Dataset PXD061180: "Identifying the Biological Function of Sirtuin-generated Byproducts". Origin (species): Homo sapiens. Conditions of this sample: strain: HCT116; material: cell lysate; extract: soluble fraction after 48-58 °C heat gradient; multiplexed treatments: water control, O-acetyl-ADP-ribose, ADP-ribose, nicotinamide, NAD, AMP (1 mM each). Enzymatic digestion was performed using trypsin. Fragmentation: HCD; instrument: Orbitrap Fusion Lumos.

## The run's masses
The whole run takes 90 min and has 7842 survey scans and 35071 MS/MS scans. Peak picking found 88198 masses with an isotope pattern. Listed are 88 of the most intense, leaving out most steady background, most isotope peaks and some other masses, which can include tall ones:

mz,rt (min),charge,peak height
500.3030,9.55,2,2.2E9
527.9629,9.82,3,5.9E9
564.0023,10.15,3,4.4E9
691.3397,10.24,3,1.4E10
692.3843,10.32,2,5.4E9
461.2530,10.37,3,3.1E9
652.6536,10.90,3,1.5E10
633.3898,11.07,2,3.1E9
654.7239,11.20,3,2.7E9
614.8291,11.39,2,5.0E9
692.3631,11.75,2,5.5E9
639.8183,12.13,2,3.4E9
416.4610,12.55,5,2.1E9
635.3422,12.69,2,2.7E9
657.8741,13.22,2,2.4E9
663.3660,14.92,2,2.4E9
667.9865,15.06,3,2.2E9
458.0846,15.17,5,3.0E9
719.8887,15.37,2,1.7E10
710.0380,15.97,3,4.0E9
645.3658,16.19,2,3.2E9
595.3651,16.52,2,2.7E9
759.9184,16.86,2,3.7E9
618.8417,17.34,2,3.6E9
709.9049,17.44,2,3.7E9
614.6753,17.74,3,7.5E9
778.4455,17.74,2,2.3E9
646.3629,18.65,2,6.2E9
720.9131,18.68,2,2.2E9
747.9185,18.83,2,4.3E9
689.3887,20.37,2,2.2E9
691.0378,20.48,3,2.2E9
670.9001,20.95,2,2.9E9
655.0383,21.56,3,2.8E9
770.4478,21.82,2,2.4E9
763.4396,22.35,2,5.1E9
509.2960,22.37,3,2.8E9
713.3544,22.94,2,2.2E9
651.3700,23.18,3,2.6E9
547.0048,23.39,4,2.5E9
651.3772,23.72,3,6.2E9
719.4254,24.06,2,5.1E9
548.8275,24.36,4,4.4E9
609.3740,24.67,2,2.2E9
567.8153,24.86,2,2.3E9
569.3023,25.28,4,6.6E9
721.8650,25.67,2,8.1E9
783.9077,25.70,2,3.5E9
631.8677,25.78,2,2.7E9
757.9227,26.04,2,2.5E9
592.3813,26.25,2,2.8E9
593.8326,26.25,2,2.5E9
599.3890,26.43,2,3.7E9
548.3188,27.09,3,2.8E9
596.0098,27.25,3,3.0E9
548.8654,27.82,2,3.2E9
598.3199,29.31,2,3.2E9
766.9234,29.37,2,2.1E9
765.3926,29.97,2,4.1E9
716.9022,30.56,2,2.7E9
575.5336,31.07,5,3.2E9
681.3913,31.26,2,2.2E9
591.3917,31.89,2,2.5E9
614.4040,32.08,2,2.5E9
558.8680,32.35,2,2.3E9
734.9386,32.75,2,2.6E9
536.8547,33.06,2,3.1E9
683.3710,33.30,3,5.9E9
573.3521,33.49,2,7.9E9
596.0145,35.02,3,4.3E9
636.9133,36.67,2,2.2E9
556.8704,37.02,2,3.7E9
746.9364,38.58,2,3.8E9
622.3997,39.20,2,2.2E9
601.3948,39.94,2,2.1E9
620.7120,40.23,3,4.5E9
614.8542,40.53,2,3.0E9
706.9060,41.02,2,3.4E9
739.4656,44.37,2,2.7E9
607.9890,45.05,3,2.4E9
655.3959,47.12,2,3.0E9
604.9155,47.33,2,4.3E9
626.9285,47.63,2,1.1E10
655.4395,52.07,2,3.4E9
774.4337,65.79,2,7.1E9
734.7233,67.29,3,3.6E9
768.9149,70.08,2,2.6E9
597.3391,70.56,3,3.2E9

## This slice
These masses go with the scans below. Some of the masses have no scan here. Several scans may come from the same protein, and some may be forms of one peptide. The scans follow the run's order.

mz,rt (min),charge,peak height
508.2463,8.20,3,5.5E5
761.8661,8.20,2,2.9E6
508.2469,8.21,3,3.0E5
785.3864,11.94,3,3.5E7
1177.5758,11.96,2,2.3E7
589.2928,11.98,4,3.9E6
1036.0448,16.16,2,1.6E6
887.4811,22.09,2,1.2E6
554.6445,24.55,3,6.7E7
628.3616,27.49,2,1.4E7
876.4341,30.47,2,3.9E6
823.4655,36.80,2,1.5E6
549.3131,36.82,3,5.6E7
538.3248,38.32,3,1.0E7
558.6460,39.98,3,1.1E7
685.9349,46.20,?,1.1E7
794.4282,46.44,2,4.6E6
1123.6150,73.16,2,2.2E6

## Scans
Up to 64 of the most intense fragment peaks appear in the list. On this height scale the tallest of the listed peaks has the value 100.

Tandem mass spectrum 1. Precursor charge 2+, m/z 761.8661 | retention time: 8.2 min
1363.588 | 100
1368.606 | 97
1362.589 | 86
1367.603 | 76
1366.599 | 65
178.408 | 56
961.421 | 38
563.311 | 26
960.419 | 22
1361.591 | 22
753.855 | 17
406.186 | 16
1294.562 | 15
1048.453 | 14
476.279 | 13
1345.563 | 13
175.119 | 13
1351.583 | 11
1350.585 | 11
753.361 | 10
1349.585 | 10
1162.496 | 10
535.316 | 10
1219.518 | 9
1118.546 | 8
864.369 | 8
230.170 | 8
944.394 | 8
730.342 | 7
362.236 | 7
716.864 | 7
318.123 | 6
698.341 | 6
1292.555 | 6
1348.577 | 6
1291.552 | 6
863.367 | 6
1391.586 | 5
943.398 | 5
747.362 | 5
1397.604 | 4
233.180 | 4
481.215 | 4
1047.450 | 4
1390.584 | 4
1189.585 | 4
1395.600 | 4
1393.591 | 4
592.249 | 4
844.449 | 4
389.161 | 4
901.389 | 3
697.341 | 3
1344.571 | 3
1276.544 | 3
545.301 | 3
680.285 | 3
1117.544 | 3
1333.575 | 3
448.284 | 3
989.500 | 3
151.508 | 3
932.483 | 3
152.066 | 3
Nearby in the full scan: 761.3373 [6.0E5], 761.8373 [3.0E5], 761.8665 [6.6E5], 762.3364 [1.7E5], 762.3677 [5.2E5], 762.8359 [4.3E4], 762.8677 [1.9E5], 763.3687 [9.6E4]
Possible identities:
1. (tmtpro)-GNSPPSSGEAC(cam)R (prob. 99%)
Protein: N-alpha-acetyltransferase 10 (NAA10, P41227)
Matched peaks:
1363.588 | 100 unknown
1368.606 | 97 unknown
1362.589 | 86 unknown
1367.603 | 76 unknown
1366.599 | 65 unknown
178.408 | 56 unknown
961.421 | 38 unknown
563.311 | 26 b3
960.419 | 22 y9
1361.591 | 22 unknown
753.855 | 17 unknown
406.186 | 16 y3
1294.562 | 15 unknown
1048.453 | 14 unknown
476.279 | 13 b2
1345.563 | 13 unknown
175.119 | 13 y1
1351.583 | 11 unknown
1350.585 | 11 unknown
753.361 | 10 unknown
1349.585 | 10 unknown
1162.496 | 10 unknown
535.316 | 10 a3
1219.518 | 9 unknown
1118.546 | 8 unknown
864.369 | 8 unknown
230.170 | 8 unknown
944.394 | 8 unknown
730.342 | 7 unknown
362.236 | 7 b1
716.864 | 7 unknown
318.123 | 6 y2-NH3
698.341 | 6 unknown
1292.555 | 6 unknown
1348.577 | 6 unknown
1291.552 | 6 unknown
863.367 | 6 y8
1391.586 | 5 unknown
943.398 | 5 y9-NH3
747.362 | 5 unknown
1397.604 | 4 unknown
233.180 | 4 unknown
481.215 | 4 unknown
1047.450 | 4 y10
1390.584 | 4 unknown
1189.585 | 4 unknown
1395.600 | 4 unknown
1393.591 | 4 unknown
592.249 | 4 y5
844.449 | 4 b6
389.161 | 4 y3-NH3
901.389 | 3 unknown
697.341 | 3 unknown
1344.571 | 3 unknown
1276.544 | 3 unknown
545.301 | 3 b3-H2O
680.285 | 3 unknown
1117.544 | 3 b9
1333.575 | 3 unknown
448.284 | 3 a2
989.500 | 3 unknown
151.508 | 3 unknown
932.483 | 3 unknown
152.066 | 3 unknown

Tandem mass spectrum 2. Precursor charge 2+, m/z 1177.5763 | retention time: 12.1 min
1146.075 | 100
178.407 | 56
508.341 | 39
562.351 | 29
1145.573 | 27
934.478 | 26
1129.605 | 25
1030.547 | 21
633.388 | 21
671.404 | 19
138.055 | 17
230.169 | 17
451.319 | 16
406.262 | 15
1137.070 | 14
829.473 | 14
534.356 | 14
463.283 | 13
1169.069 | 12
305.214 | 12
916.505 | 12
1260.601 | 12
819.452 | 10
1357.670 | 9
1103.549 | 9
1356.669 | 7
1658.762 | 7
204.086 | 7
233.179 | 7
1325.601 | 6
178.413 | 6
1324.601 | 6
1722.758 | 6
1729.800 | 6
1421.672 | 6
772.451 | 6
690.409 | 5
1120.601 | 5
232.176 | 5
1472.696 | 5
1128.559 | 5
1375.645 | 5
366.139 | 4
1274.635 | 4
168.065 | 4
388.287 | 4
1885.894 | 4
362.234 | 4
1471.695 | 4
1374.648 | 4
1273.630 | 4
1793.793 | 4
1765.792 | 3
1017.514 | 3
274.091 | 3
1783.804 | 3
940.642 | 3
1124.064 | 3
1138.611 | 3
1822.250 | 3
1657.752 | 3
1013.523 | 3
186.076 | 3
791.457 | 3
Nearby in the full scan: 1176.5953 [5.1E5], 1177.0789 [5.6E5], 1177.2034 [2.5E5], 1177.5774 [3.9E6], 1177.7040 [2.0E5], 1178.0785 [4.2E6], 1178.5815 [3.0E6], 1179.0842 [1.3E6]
Possible identities:
1. (tmtpro)-TGVAGEDM(ox)QDNSGTYGK(tmtpro) (prob. 99%)
Protein: Protein kinase C delta type (PRKCD, Q05655)
Matched peaks:
1146.075 | 100 unknown
178.407 | 56 unknown
508.341 | 39 y2
562.351 | 29 b3
1145.573 | 27 y8
934.478 | 26 b7
1129.605 | 25 unknown
1030.547 | 21 y7
633.388 | 21 b4
671.404 | 19 y3
138.055 | 17 unknown
230.169 | 17 unknown
451.319 | 16 y1
406.262 | 15 b1
1137.070 | 14 unknown
829.473 | 14 y5
534.356 | 14 a3
463.283 | 13 b2
1169.069 | 12 parent-NH3^2+
305.214 | 12 intact tag
916.505 | 12 y6
1260.601 | 12 b10-CH4SO
819.452 | 10 b6
1357.670 | 9 y10-CH4SO iso1
1103.549 | 9 unknown
1356.669 | 7 y10-CH4SO
1658.762 | 7 unknown
204.086 | 7 unknown
233.179 | 7 unknown
1325.601 | 6 b10 iso1
178.413 | 6 unknown
1324.601 | 6 b10
1722.758 | 6 unknown
1729.800 | 6 unknown
1421.672 | 6 unknown
772.451 | 6 y4
690.409 | 5 b5
1120.601 | 5 unknown
232.176 | 5 unknown
1472.696 | 5 y11-CH4SO iso1
1128.559 | 5 unknown
1375.645 | 5 b11-CH4SO iso1
366.139 | 4 unknown
1274.635 | 4 y9 iso1
168.065 | 4 unknown
388.287 | 4 unknown
1885.894 | 4 unknown
362.234 | 4 unknown
1471.695 | 4 y11-CH4SO
1374.648 | 4 b11-CH4SO
1273.630 | 4 y9
1793.793 | 4 unknown
1765.792 | 3 unknown
1017.514 | 3 b8-CH4SO
274.091 | 3 unknown
1783.804 | 3 unknown
940.642 | 3 unknown
1124.064 | 3 unknown
1138.611 | 3 unknown
1822.250 | 3 unknown
1657.752 | 3 y13-CH4SO
1013.523 | 3 y7-NH3
186.076 | 3 unknown
791.457 | 3 a6

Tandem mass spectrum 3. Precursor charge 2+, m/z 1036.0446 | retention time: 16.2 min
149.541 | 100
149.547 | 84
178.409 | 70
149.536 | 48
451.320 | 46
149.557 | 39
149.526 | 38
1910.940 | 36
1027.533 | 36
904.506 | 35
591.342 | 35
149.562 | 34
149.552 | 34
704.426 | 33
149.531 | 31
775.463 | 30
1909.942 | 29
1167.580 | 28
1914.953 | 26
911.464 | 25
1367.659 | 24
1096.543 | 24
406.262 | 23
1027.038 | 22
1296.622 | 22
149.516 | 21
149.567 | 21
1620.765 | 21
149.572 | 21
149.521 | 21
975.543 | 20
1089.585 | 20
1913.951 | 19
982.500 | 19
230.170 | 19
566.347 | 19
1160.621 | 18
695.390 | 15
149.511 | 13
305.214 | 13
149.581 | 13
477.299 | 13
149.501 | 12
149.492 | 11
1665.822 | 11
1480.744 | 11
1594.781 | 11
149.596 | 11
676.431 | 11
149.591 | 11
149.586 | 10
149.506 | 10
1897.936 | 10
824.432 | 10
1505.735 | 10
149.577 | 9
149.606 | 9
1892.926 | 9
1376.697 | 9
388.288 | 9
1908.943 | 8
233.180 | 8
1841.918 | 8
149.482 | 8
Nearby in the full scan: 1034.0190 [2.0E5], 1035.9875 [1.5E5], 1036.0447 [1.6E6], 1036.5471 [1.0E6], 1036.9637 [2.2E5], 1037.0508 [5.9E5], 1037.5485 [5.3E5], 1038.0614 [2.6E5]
Possible identities:
1. (tmtpro)-TANLAEANASEEDK(tmtpro) (prob. 99%)
Protein: E3 ubiquitin-protein ligase RBBP6 (RBBP6, Q7Z6E9)
Matched peaks:
149.541 | 100 unknown
149.547 | 84 unknown
178.409 | 70 unknown
149.536 | 48 unknown
451.320 | 46 y1
149.557 | 39 unknown
149.526 | 38 unknown
1910.940 | 36 unknown
1027.533 | 36 parent-NH3^2+
904.506 | 35 b6
591.342 | 35 b3
149.562 | 34 unknown
149.552 | 34 unknown
704.426 | 33 b4
149.531 | 31 unknown
775.463 | 30 b5
1909.942 | 29 unknown
1167.580 | 28 y8
1914.953 | 26 unknown
911.464 | 25 y5
1367.659 | 24 y10
1096.543 | 24 y7
406.262 | 23 b1
1027.038 | 22 parent-H2O^2+
1296.622 | 22 y9
149.516 | 21 unknown
149.567 | 21 unknown
1620.765 | 21 b13
149.572 | 21 unknown
149.521 | 21 unknown
975.543 | 20 b7
1089.585 | 20 b8
1913.951 | 19 unknown
982.500 | 19 y6
230.170 | 19 unknown
566.347 | 19 y2
1160.621 | 18 b9
695.390 | 15 y3
149.511 | 13 unknown
305.214 | 13 intact tag
149.581 | 13 unknown
477.299 | 13 b2
149.501 | 12 unknown
149.492 | 11 unknown
1665.822 | 11 y13
1480.744 | 11 y11
1594.781 | 11 y12
149.596 | 11 unknown
676.431 | 11 a4
149.591 | 11 unknown
149.586 | 10 unknown
149.506 | 10 unknown
1897.936 | 10 unknown
824.432 | 10 y4
1505.735 | 10 b12
149.577 | 9 unknown
149.606 | 9 unknown
1892.926 | 9 unknown
1376.697 | 9 b11
388.288 | 9 unknown
1908.943 | 8 unknown
233.180 | 8 unknown
1841.918 | 8 unknown
149.482 | 8 unknown

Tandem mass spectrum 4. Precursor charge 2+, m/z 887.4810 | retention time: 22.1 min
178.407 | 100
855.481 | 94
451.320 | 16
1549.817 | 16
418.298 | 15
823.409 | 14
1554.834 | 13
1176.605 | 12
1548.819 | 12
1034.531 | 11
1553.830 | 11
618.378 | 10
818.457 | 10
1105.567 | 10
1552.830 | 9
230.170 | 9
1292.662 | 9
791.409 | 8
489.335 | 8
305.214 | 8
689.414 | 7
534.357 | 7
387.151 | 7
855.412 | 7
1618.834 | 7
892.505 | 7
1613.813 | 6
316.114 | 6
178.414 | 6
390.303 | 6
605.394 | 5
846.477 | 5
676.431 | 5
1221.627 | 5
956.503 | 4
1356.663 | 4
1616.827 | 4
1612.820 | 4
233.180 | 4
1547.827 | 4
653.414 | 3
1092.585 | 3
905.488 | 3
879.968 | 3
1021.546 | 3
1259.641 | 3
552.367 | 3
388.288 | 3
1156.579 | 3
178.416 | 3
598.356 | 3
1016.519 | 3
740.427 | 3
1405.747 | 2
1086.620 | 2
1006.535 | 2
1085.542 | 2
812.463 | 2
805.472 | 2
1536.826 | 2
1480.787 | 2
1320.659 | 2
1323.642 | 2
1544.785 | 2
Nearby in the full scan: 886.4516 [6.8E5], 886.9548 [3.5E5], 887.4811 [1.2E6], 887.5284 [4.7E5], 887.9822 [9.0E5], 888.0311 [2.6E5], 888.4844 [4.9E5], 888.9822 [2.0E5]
Possible identities:
1. (tmtpro)-LAEAESEAAM(ox)K(tmtpro) (prob. 99%)
Protein: Iron-sulfur cluster co-chaperone protein HscB (HSCB, Q8IWL3)
Matched peaks:
178.407 | 100 unknown
855.481 | 94 parent-CH4SO^2+
451.320 | 16 y1
1549.817 | 16 unknown
418.298 | 15 b1
823.409 | 14 unknown
1554.834 | 13 unknown
1176.605 | 12 b9
1548.819 | 12 unknown
1034.531 | 11 b7
1553.830 | 11 unknown
618.378 | 10 b3
818.457 | 10 b5
1105.567 | 10 b8
1552.830 | 9 unknown
230.170 | 9 unknown
1292.662 | 9 y10-CH4SO
791.409 | 8 unknown
489.335 | 8 b2
305.214 | 8 intact tag
689.414 | 7 b4
534.357 | 7 y2-CH4SO
387.151 | 7 unknown
855.412 | 7 unknown
1618.834 | 7 unknown
892.505 | 7 y6-CH4SO
1613.813 | 6 unknown
316.114 | 6 unknown
178.414 | 6 unknown
390.303 | 6 a1
605.394 | 5 y3-CH4SO
846.477 | 5 unknown
676.431 | 5 y4-CH4SO
1221.627 | 5 y9-CH4SO
956.503 | 4 y6
1356.663 | 4 y10
1616.827 | 4 unknown
1612.820 | 4 unknown
233.180 | 4 unknown
1547.827 | 4 unknown
653.414 | 3 unknown
1092.585 | 3 y8-CH4SO
905.488 | 3 b6
879.968 | 3 unknown
1021.546 | 3 y7-CH4SO
1259.641 | 3 b10-CH4SO
552.367 | 3 unknown
388.288 | 3 unknown
1156.579 | 3 y8
178.416 | 3 unknown
598.356 | 3 y2
1016.519 | 3 b7-H2O
740.427 | 3 y4
1405.747 | 2 unknown
1086.620 | 2 unknown
1006.535 | 2 a7
1085.542 | 2 y7
812.463 | 2 unknown
805.472 | 2 y5-CH4SO
1536.826 | 2 unknown
1480.787 | 2 unknown
1320.659 | 2 unknown
1323.642 | 2 b10
1544.785 | 2 unknown

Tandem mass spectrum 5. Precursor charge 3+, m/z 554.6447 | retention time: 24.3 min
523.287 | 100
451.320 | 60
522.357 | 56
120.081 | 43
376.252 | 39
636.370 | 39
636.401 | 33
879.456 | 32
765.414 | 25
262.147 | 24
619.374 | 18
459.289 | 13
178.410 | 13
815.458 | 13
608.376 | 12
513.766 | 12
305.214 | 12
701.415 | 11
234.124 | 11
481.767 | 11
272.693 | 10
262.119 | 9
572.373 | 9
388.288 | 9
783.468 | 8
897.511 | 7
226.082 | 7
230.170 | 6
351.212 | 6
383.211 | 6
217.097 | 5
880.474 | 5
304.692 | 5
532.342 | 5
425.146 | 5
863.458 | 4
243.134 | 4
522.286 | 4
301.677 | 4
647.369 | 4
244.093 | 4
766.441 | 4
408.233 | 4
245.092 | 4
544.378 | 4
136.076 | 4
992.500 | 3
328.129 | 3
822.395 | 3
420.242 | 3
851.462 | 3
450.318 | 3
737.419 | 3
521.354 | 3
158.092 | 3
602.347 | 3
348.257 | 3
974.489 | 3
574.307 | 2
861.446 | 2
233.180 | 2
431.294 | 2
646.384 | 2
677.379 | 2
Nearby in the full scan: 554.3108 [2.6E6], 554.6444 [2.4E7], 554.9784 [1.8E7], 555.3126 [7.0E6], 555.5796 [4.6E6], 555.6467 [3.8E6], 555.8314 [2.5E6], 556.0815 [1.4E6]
Possible identities:
1. (tmtpro)-AM(ox)IENFNAK(tmtpro) (prob. 99%)
Protein: N-alpha-acetyltransferase 10 (NAA10, P41227) (or a close relative)
Matched peaks:
523.287 | 100 b2
451.320 | 60 y1
522.357 | 56 y2
120.081 | 43 immonium F
376.252 | 39 b1
636.370 | 39 b3
636.401 | 33 y3
879.456 | 32 b5
765.414 | 25 b4
262.147 | 24 unknown
619.374 | 18 y3-NH3
459.289 | 13 b2-CH4SO
178.410 | 13 unknown
815.458 | 13 b5-CH4SO
608.376 | 12 a3
513.766 | 12 unknown
305.214 | 12 intact tag
701.415 | 11 b4-CH4SO
234.124 | 11 int. NF-CO
481.767 | 11 unknown
272.693 | 10 unknown
262.119 | 9 int. NF
572.373 | 9 b3-CH4SO
388.288 | 9 unknown
783.468 | 8 y4
897.511 | 7 y5
226.082 | 7 int. EN-H2O
230.170 | 6 unknown
351.212 | 6 unknown
383.211 | 6 unknown
217.097 | 5 unknown
880.474 | 5 unknown
304.692 | 5 unknown
532.342 | 5 unknown
425.146 | 5 unknown
863.458 | 4 unknown
243.134 | 4 int. IE
522.286 | 4 unknown
301.677 | 4 unknown
647.369 | 4 unknown
244.093 | 4 int. EN
766.441 | 4 y4-NH3
408.233 | 4 unknown
245.092 | 4 unknown
544.378 | 4 unknown
136.076 | 4 unknown
992.500 | 3 unknown
328.129 | 3 unknown
822.395 | 3 unknown
420.242 | 3 unknown
851.462 | 3 a5
450.318 | 3 unknown
737.419 | 3 a4
521.354 | 3 unknown
158.092 | 3 unknown
602.347 | 3 unknown
348.257 | 3 a1
974.489 | 3 unknown
574.307 | 2 unknown
861.446 | 2 b5-H2O
233.180 | 2 unknown
431.294 | 2 unknown
646.384 | 2 unknown
677.379 | 2 unknown

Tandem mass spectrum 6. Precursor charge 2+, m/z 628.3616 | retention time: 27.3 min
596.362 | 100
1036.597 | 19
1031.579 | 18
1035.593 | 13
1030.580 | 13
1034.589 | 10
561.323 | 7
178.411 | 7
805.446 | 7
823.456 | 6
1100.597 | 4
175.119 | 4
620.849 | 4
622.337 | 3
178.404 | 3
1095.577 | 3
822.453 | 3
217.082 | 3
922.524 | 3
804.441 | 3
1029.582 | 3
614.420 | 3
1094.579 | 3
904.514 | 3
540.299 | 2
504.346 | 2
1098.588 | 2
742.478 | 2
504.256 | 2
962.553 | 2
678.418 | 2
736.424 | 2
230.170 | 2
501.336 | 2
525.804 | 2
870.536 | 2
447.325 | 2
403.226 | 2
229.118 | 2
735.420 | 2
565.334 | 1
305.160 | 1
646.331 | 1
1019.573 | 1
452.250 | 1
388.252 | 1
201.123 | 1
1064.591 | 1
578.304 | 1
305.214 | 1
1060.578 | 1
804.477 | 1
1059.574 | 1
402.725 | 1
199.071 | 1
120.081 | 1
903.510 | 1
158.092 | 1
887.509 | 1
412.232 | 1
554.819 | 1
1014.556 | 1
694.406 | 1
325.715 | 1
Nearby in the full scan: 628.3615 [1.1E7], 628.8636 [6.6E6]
Possible identities:
1. (tmtpro)-M(ox)LIQQFR (prob. 90%)
Protein: E3 ubiquitin-protein transferase MAEA (MAEA, Q7L5Y9)
Matched peaks:
596.362 | 100 parent-CH4SO^2+
1036.597 | 19 unknown
1031.579 | 18 unknown
1035.593 | 13 unknown
1030.580 | 13 unknown
1034.589 | 10 unknown
561.323 | 7 unknown
178.411 | 7 unknown
805.446 | 7 unknown
823.456 | 6 unknown
1100.597 | 4 unknown
175.119 | 4 y1
620.849 | 4 unknown
622.337 | 3 unknown
178.404 | 3 unknown
1095.577 | 3 unknown
822.453 | 3 unknown
217.082 | 3 unknown
922.524 | 3 unknown
804.441 | 3 unknown
1029.582 | 3 unknown
614.420 | 3 b3-CH4SO
1094.579 | 3 unknown
904.514 | 3 unknown
540.299 | 2 unknown
504.346 | 2 unknown
1098.588 | 2 unknown
742.478 | 2 b4-CH4SO
504.256 | 2 unknown
962.553 | 2 unknown
678.418 | 2 b3
736.424 | 2 unknown
230.170 | 2 unknown
501.336 | 2 b2-CH4SO
525.804 | 2 unknown
870.536 | 2 b5-CH4SO
447.325 | 2 unknown
403.226 | 2 unknown
229.118 | 2 unknown
735.420 | 2 unknown
565.334 | 1 b2
305.160 | 1 y2-NH3
646.331 | 1 unknown
1019.573 | 1 unknown
452.250 | 1 b1
388.252 | 1 unknown
201.123 | 1 unknown
1064.591 | 1 unknown
578.304 | 1 y4
305.214 | 1 intact tag
1060.578 | 1 unknown
804.477 | 1 y6
1059.574 | 1 unknown
402.725 | 1 unknown
199.071 | 1 unknown
120.081 | 1 immonium F
903.510 | 1 unknown
158.092 | 1 y1-NH3
887.509 | 1 unknown
412.232 | 1 unknown
554.819 | 1 unknown
1014.556 | 1 unknown
694.406 | 1 unknown
325.715 | 1 unknown

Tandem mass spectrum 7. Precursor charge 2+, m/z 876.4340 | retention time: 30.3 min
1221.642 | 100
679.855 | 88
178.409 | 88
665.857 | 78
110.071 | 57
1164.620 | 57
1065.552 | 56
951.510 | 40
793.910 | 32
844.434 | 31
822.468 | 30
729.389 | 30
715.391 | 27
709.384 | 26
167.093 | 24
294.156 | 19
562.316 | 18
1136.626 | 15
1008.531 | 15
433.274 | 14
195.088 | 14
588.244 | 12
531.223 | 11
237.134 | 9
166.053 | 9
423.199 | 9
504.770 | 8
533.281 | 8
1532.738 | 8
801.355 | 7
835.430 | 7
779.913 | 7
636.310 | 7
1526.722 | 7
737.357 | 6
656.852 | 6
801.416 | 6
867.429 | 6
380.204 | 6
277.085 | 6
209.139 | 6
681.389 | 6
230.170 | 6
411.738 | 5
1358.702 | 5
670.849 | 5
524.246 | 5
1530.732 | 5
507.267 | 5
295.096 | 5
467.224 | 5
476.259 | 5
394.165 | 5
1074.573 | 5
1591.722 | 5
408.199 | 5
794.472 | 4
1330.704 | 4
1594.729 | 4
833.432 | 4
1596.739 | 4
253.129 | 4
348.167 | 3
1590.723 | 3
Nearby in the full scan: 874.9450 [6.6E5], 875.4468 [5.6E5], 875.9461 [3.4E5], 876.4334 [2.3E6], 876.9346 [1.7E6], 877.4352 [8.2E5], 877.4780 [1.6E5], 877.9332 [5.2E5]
Possible identities:
1. (tmtpro)-QEFLEGGVGHVEM(ox) (prob. 99%)
Protein: WD repeat domain phosphoinositide-interacting protein 3 (WDR45B, Q5MNZ6)
Matched peaks:
1221.642 | 100 b9
679.855 | 88 b10^2+
178.409 | 88 unknown
665.857 | 78 unknown
110.071 | 57 immonium H
1164.620 | 57 b8
1065.552 | 56 b7
951.510 | 40 b5
793.910 | 32 b12^2+
844.434 | 31 parent-CH4SO^2+
822.468 | 30 b4
729.389 | 30 b11^2+
715.391 | 27 unknown
709.384 | 26 b3
167.093 | 24 int. GH-CO
294.156 | 19 int. VGH
562.316 | 18 b2
1136.626 | 15 a8
1008.531 | 15 b6
433.274 | 14 b1
195.088 | 14 int. GH
588.244 | 12 y5
531.223 | 11 y4
237.134 | 9 int. HV
166.053 | 9 y1
423.199 | 9 int. GHVE
504.770 | 8 unknown
533.281 | 8 unknown
1532.738 | 8 unknown
801.355 | 7 y8
835.430 | 7 unknown
779.913 | 7 unknown
636.310 | 7 unknown
1526.722 | 7 unknown
737.357 | 6 y8-CH4SO
656.852 | 6 unknown
801.416 | 6 unknown
867.429 | 6 parent-H2O^2+
380.204 | 6 unknown
277.085 | 6 y2-H2O
209.139 | 6 int. HV-CO
681.389 | 6 a3
230.170 | 6 unknown
411.738 | 5 unknown
1358.702 | 5 b10
670.849 | 5 b10-H2O^2+
524.246 | 5 y5-CH4SO
1530.732 | 5 unknown
507.267 | 5 unknown
295.096 | 5 y2
467.224 | 5 y4-CH4SO
476.259 | 5 unknown
394.165 | 5 y3
1074.573 | 5 unknown
1591.722 | 5 unknown
408.199 | 5 unknown
794.472 | 4 a4
1330.704 | 4 a10
1594.729 | 4 unknown
833.432 | 4 unknown
1596.739 | 4 unknown
253.129 | 4 unknown
348.167 | 3 unknown
1590.723 | 3 unknown

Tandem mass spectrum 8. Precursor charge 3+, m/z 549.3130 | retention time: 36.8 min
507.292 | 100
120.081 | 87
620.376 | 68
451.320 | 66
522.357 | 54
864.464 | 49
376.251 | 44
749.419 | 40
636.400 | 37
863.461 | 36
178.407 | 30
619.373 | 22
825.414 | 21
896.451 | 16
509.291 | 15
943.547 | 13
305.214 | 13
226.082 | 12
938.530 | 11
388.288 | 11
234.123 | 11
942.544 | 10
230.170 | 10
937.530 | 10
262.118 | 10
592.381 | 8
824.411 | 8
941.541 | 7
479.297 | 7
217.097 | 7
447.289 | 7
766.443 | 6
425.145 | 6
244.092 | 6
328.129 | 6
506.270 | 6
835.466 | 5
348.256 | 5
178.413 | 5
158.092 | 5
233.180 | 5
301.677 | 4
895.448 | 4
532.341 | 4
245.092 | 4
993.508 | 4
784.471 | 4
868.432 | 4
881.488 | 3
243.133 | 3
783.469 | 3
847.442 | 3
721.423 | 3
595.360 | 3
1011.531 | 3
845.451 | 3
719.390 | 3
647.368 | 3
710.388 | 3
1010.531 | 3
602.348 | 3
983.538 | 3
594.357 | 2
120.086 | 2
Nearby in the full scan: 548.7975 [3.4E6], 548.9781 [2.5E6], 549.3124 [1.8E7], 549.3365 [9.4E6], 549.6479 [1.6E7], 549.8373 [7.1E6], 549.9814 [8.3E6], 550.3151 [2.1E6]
Relative to scan 5, the neutral mass is about 16.00 Da lighter. Shared peaks include that scan's b1, y1, y2, y3 and y4. Moved by the same mass: scan 5's b2 to 507.29, b3 to 620.38, b4 to 749.42, b5 to 863.46.
Possible identities:
1. (tmtpro)-AMIENFNAK(tmtpro) (prob. 99%)
Protein: N-alpha-acetyltransferase 10 (NAA10, P41227) (or a close relative)
Matched peaks:
507.292 | 100 b2
120.081 | 87 immonium F
620.376 | 68 b3
451.320 | 66 y1
522.357 | 54 y2
864.464 | 49 unknown
376.251 | 44 b1
749.419 | 40 b4
636.400 | 37 y3
863.461 | 36 b5
178.407 | 30 unknown
619.373 | 22 y3-NH3
825.414 | 21 unknown
896.451 | 16 unknown
509.291 | 15 unknown
943.547 | 13 unknown
305.214 | 13 intact tag
226.082 | 12 int. EN-H2O
938.530 | 11 unknown
388.288 | 11 unknown
234.123 | 11 int. NF-CO
942.544 | 10 unknown
230.170 | 10 unknown
937.530 | 10 unknown
262.118 | 10 int. NF
592.381 | 8 a3
824.411 | 8 unknown
941.541 | 7 unknown
479.297 | 7 a2
217.097 | 7 unknown
447.289 | 7 unknown
766.443 | 6 y4-NH3
425.145 | 6 unknown
244.092 | 6 int. EN
328.129 | 6 unknown
506.270 | 6 unknown
835.466 | 5 a5
348.256 | 5 a1
178.413 | 5 unknown
158.092 | 5 unknown
233.180 | 5 unknown
301.677 | 4 unknown
895.448 | 4 unknown
532.341 | 4 unknown
245.092 | 4 unknown
993.508 | 4 b6-NH3
784.471 | 4 unknown
868.432 | 4 unknown
881.488 | 3 unknown
243.133 | 3 int. IE
783.469 | 3 y4
847.442 | 3 unknown
721.423 | 3 a4
595.360 | 3 unknown
1011.531 | 3 b6 iso1
845.451 | 3 b5-H2O
719.390 | 3 unknown
647.368 | 3 unknown
710.388 | 3 unknown
1010.531 | 3 b6
602.348 | 3 unknown
983.538 | 3 unknown
594.357 | 2 unknown
120.086 | 2 unknown

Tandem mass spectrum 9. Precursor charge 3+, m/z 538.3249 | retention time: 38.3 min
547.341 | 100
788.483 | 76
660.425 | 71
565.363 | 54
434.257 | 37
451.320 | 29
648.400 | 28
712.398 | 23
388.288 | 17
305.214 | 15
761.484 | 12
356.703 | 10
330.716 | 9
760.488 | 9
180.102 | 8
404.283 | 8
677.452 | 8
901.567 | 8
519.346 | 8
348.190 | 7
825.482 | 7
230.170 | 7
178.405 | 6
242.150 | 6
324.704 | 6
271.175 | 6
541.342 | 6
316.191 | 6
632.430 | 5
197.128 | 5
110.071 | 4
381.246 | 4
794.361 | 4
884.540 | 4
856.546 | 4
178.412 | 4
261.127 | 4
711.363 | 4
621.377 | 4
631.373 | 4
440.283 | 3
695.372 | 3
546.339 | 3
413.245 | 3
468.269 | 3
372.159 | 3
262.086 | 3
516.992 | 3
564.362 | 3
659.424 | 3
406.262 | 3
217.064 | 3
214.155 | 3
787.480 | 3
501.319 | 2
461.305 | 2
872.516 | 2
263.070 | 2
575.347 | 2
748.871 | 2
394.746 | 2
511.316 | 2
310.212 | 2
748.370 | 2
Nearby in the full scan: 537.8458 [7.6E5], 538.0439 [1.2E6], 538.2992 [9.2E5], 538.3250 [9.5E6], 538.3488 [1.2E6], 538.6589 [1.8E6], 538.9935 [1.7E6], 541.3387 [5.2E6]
Possible identities:
1. (tmtpro)-EILQIM(ox)NK(tmtpro) (prob. 99%)
Protein: Polyribonucleotide nucleotidyltransferase 1, mitochondrial (PNPT1, Q8TCS8)
Matched peaks:
547.341 | 100 b2
788.483 | 76 b4
660.425 | 71 b3
565.363 | 54 y2
434.257 | 37 b1
451.320 | 29 y1
648.400 | 28 y3-CH4SO
712.398 | 23 y3
388.288 | 17 unknown
305.214 | 15 intact tag
761.484 | 12 y4-CH4SO
356.703 | 10 y3^2+
330.716 | 9 unknown
760.488 | 9 a4
180.102 | 8 unknown
404.283 | 8 unknown
677.452 | 8 unknown
901.567 | 8 b5
519.346 | 8 a2
348.190 | 7 y3-NH3^2+
825.482 | 7 y4
230.170 | 7 unknown
178.405 | 6 unknown
242.150 | 6 int. LQ
324.704 | 6 y3-CH4SO^2+
271.175 | 6 unknown
541.342 | 6 unknown
316.191 | 6 unknown
632.430 | 5 a3
197.128 | 5 unknown
110.071 | 4 unknown
381.246 | 4 y4-CH4SO^2+
794.361 | 4 unknown
884.540 | 4 b5-NH3
856.546 | 4 unknown
178.412 | 4 unknown
261.127 | 4 int. IM(ox)
711.363 | 4 unknown
621.377 | 4 unknown
631.373 | 4 unknown
440.283 | 3 unknown
695.372 | 3 y3-NH3
546.339 | 3 unknown
413.245 | 3 y4^2+
468.269 | 3 unknown
372.159 | 3 unknown
262.086 | 3 int. M(ox)N
516.992 | 3 parent-CH4SO^3+
564.362 | 3 unknown
659.424 | 3 unknown
406.262 | 3 a1
217.064 | 3 unknown
214.155 | 3 int. LQ-CO
787.480 | 3 unknown
501.319 | 2 unknown
461.305 | 2 unknown
872.516 | 2 unknown
263.070 | 2 unknown
575.347 | 2 unknown
748.871 | 2 unknown
394.746 | 2 unknown
511.316 | 2 unknown
310.212 | 2 unknown
748.370 | 2 unknown

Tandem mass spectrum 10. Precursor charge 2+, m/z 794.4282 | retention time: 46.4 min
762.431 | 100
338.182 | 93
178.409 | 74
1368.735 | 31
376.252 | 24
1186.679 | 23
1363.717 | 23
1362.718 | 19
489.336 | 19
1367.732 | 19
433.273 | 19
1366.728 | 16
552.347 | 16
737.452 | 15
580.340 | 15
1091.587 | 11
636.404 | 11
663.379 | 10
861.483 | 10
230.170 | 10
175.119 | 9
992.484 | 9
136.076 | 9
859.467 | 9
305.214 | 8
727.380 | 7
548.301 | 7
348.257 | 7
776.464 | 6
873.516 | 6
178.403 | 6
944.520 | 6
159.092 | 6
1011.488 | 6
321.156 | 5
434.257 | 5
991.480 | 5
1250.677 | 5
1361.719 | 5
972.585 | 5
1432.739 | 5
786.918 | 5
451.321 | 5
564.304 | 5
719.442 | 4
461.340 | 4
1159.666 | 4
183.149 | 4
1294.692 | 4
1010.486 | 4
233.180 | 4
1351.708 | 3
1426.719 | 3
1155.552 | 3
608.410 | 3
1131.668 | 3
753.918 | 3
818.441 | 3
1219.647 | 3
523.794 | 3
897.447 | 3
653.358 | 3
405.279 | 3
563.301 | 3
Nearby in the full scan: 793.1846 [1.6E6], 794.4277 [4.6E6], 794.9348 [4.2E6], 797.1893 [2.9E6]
Possible identities:
1. (tmtpro)-QFM(ox)PLVVDYR (prob. 98%)
Protein: Polyribonucleotide nucleotidyltransferase 1, mitochondrial (PNPT1, Q8TCS8)
Matched peaks:
762.431 | 100 parent-CH4SO^2+
338.182 | 93 y2
178.409 | 74 unknown
1368.735 | 31 unknown
376.252 | 24 unknown
1186.679 | 23 b8-CH4SO
1363.717 | 23 unknown
1362.718 | 19 unknown
489.336 | 19 unknown
1367.732 | 19 unknown
433.273 | 19 b1
1366.728 | 16 unknown
552.347 | 16 a2
737.452 | 15 unknown
580.340 | 15 b2
1091.587 | 11 y9-CH4SO
636.404 | 11 unknown
663.379 | 10 b3-CH4SO
861.483 | 10 y7
230.170 | 10 unknown
175.119 | 9 y1
992.484 | 9 unknown
136.076 | 9 immonium Y
859.467 | 9 unknown
305.214 | 8 intact tag
727.380 | 7 b3
548.301 | 7 unknown
348.257 | 7 unknown
776.464 | 6 unknown
873.516 | 6 b5-CH4SO
178.403 | 6 unknown
944.520 | 6 y8-CH4SO
159.092 | 6 unknown
1011.488 | 6 unknown
321.156 | 5 y2-NH3
434.257 | 5 unknown
991.480 | 5 unknown
1250.677 | 5 b8
1361.719 | 5 unknown
972.585 | 5 b6-CH4SO
1432.739 | 5 unknown
786.918 | 5 unknown
451.321 | 5 unknown
564.304 | 5 unknown
719.442 | 4 unknown
461.340 | 4 unknown
1159.666 | 4 unknown
183.149 | 4 unknown
1294.692 | 4 unknown
1010.486 | 4 unknown
233.180 | 4 unknown
1351.708 | 3 unknown
1426.719 | 3 unknown
1155.552 | 3 unknown
608.410 | 3 unknown
1131.668 | 3 unknown
753.918 | 3 unknown
818.441 | 3 unknown
1219.647 | 3 unknown
523.794 | 3 unknown
897.447 | 3 unknown
653.358 | 3 unknown
405.279 | 3 a1
563.301 | 3 unknown

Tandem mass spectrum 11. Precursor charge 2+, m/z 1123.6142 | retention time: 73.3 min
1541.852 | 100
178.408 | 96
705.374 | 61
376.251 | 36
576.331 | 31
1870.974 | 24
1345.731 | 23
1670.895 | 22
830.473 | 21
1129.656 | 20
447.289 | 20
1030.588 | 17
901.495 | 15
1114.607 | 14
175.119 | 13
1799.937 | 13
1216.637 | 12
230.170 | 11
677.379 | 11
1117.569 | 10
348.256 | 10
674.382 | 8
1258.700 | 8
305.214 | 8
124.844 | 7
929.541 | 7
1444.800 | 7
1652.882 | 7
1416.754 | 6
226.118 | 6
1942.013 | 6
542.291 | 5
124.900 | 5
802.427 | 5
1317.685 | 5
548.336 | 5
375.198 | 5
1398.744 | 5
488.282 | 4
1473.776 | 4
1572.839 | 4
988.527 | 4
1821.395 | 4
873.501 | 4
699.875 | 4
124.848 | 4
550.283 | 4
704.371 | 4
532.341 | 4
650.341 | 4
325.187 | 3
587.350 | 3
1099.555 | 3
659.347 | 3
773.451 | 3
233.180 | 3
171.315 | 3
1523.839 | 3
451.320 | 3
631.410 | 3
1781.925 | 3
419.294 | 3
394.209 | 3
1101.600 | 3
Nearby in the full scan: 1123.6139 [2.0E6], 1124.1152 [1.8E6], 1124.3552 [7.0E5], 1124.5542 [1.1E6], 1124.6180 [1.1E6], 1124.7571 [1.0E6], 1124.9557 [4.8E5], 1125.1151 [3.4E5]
Possible identities:
1. (tmtpro)-AAEEPVSEVTVGVSVLAER (prob. 99%)
Protein: Protein kinase C delta type (PRKCD, Q05655)
Matched peaks:
1541.852 | 100 y15
178.408 | 96 unknown
705.374 | 61 b4
376.251 | 36 b1
576.331 | 31 b3
1870.974 | 24 y18
1345.731 | 23 y13
1670.895 | 22 y16
830.473 | 21 y8
1129.656 | 20 y11
447.289 | 20 b2
1030.588 | 17 y10
901.495 | 15 b6
1114.607 | 14 parent-H2O^2+
175.119 | 13 y1
1799.937 | 13 y17
1216.637 | 12 b9
230.170 | 11 unknown
677.379 | 11 a4
1117.569 | 10 b8
348.256 | 10 a1
674.382 | 8 y6
1258.700 | 8 y12
305.214 | 8 intact tag
124.844 | 7 unknown
929.541 | 7 y9
1444.800 | 7 y14
1652.882 | 7 y16-H2O
1416.754 | 6 b11
226.118 | 6 unknown
1942.013 | 6 unknown
542.291 | 5 unknown
124.900 | 5 unknown
802.427 | 5 b5
1317.685 | 5 b10
548.336 | 5 a3
375.198 | 5 y3
1398.744 | 5 b11-H2O
488.282 | 4 y4
1473.776 | 4 b12
1572.839 | 4 b13
988.527 | 4 b7
1821.395 | 4 unknown
873.501 | 4 a6
699.875 | 4 unknown
124.848 | 4 unknown
550.283 | 4 unknown
704.371 | 4 unknown
532.341 | 4 unknown
650.341 | 4 unknown
325.187 | 3 unknown
587.350 | 3 y5
1099.555 | 3 b8-H2O
659.347 | 3 unknown
773.451 | 3 y7
233.180 | 3 unknown
171.315 | 3 unknown
1523.839 | 3 y15-H2O
451.320 | 3 unknown
631.410 | 3 unknown
1781.925 | 3 y17-H2O
419.294 | 3 a2
394.209 | 3 unknown
1101.600 | 3 unknown

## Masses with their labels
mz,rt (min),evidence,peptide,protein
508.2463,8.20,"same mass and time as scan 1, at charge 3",(tmtpro)-GNSPPSSGEAC(cam)R,NAA10
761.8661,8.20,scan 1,(tmtpro)-GNSPPSSGEAC(cam)R,NAA10
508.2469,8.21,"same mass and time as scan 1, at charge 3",(tmtpro)-GNSPPSSGEAC(cam)R,NAA10
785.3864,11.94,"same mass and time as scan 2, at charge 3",(tmtpro)-TGVAGEDM(ox)QDNSGTYGK(tmtpro),PRKCD
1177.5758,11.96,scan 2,(tmtpro)-TGVAGEDM(ox)QDNSGTYGK(tmtpro),PRKCD
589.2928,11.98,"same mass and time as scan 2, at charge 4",(tmtpro)-TGVAGEDM(ox)QDNSGTYGK(tmtpro),PRKCD
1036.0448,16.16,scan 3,(tmtpro)-TANLAEANASEEDK(tmtpro),RBBP6
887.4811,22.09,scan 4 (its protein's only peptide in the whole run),(tmtpro)-LAEAESEAAM(ox)K(tmtpro),HSCB (rests on one peptide)
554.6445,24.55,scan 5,(tmtpro)-AM(ox)IENFNAK(tmtpro),NAA10 (or a close relative)
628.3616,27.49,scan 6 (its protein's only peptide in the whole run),(tmtpro)-M(ox)LIQQFR,MAEA (rests on one peptide)
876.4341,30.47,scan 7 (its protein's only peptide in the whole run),(tmtpro)-QEFLEGGVGHVEM(ox),WDR45B (rests on one peptide)
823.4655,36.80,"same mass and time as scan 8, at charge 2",(tmtpro)-AMIENFNAK(tmtpro),NAA10 (or a close relative)
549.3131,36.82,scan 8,(tmtpro)-AMIENFNAK(tmtpro),NAA10 (or a close relative)
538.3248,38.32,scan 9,(tmtpro)-EILQIM(ox)NK(tmtpro),PNPT1
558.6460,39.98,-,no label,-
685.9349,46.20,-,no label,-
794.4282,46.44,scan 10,(tmtpro)-QFM(ox)PLVVDYR,PNPT1
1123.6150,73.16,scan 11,(tmtpro)-AAEEPVSEVTVGVSVLAER,PRKCD

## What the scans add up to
- Scans 1, 5 and 8: 2 peptides of N-alpha-acetyltransferase 10 (NAA10, P41227). These scans cover residues 97-105 and 184-195 of its 235 residues. 1 of the peptides could also come from a close relative.
- Scans 2 and 11: 2 peptides of Protein kinase C delta type (PRKCD, Q05655). These scans cover residues 76-94 and 320-336 of its 676 residues.
- Scans 9 and 10: 2 peptides of Polyribonucleotide nucleotidyltransferase 1, mitochondrial (PNPT1, Q8TCS8). These scans cover residues 94-103 and 584-591 of its 783 residues.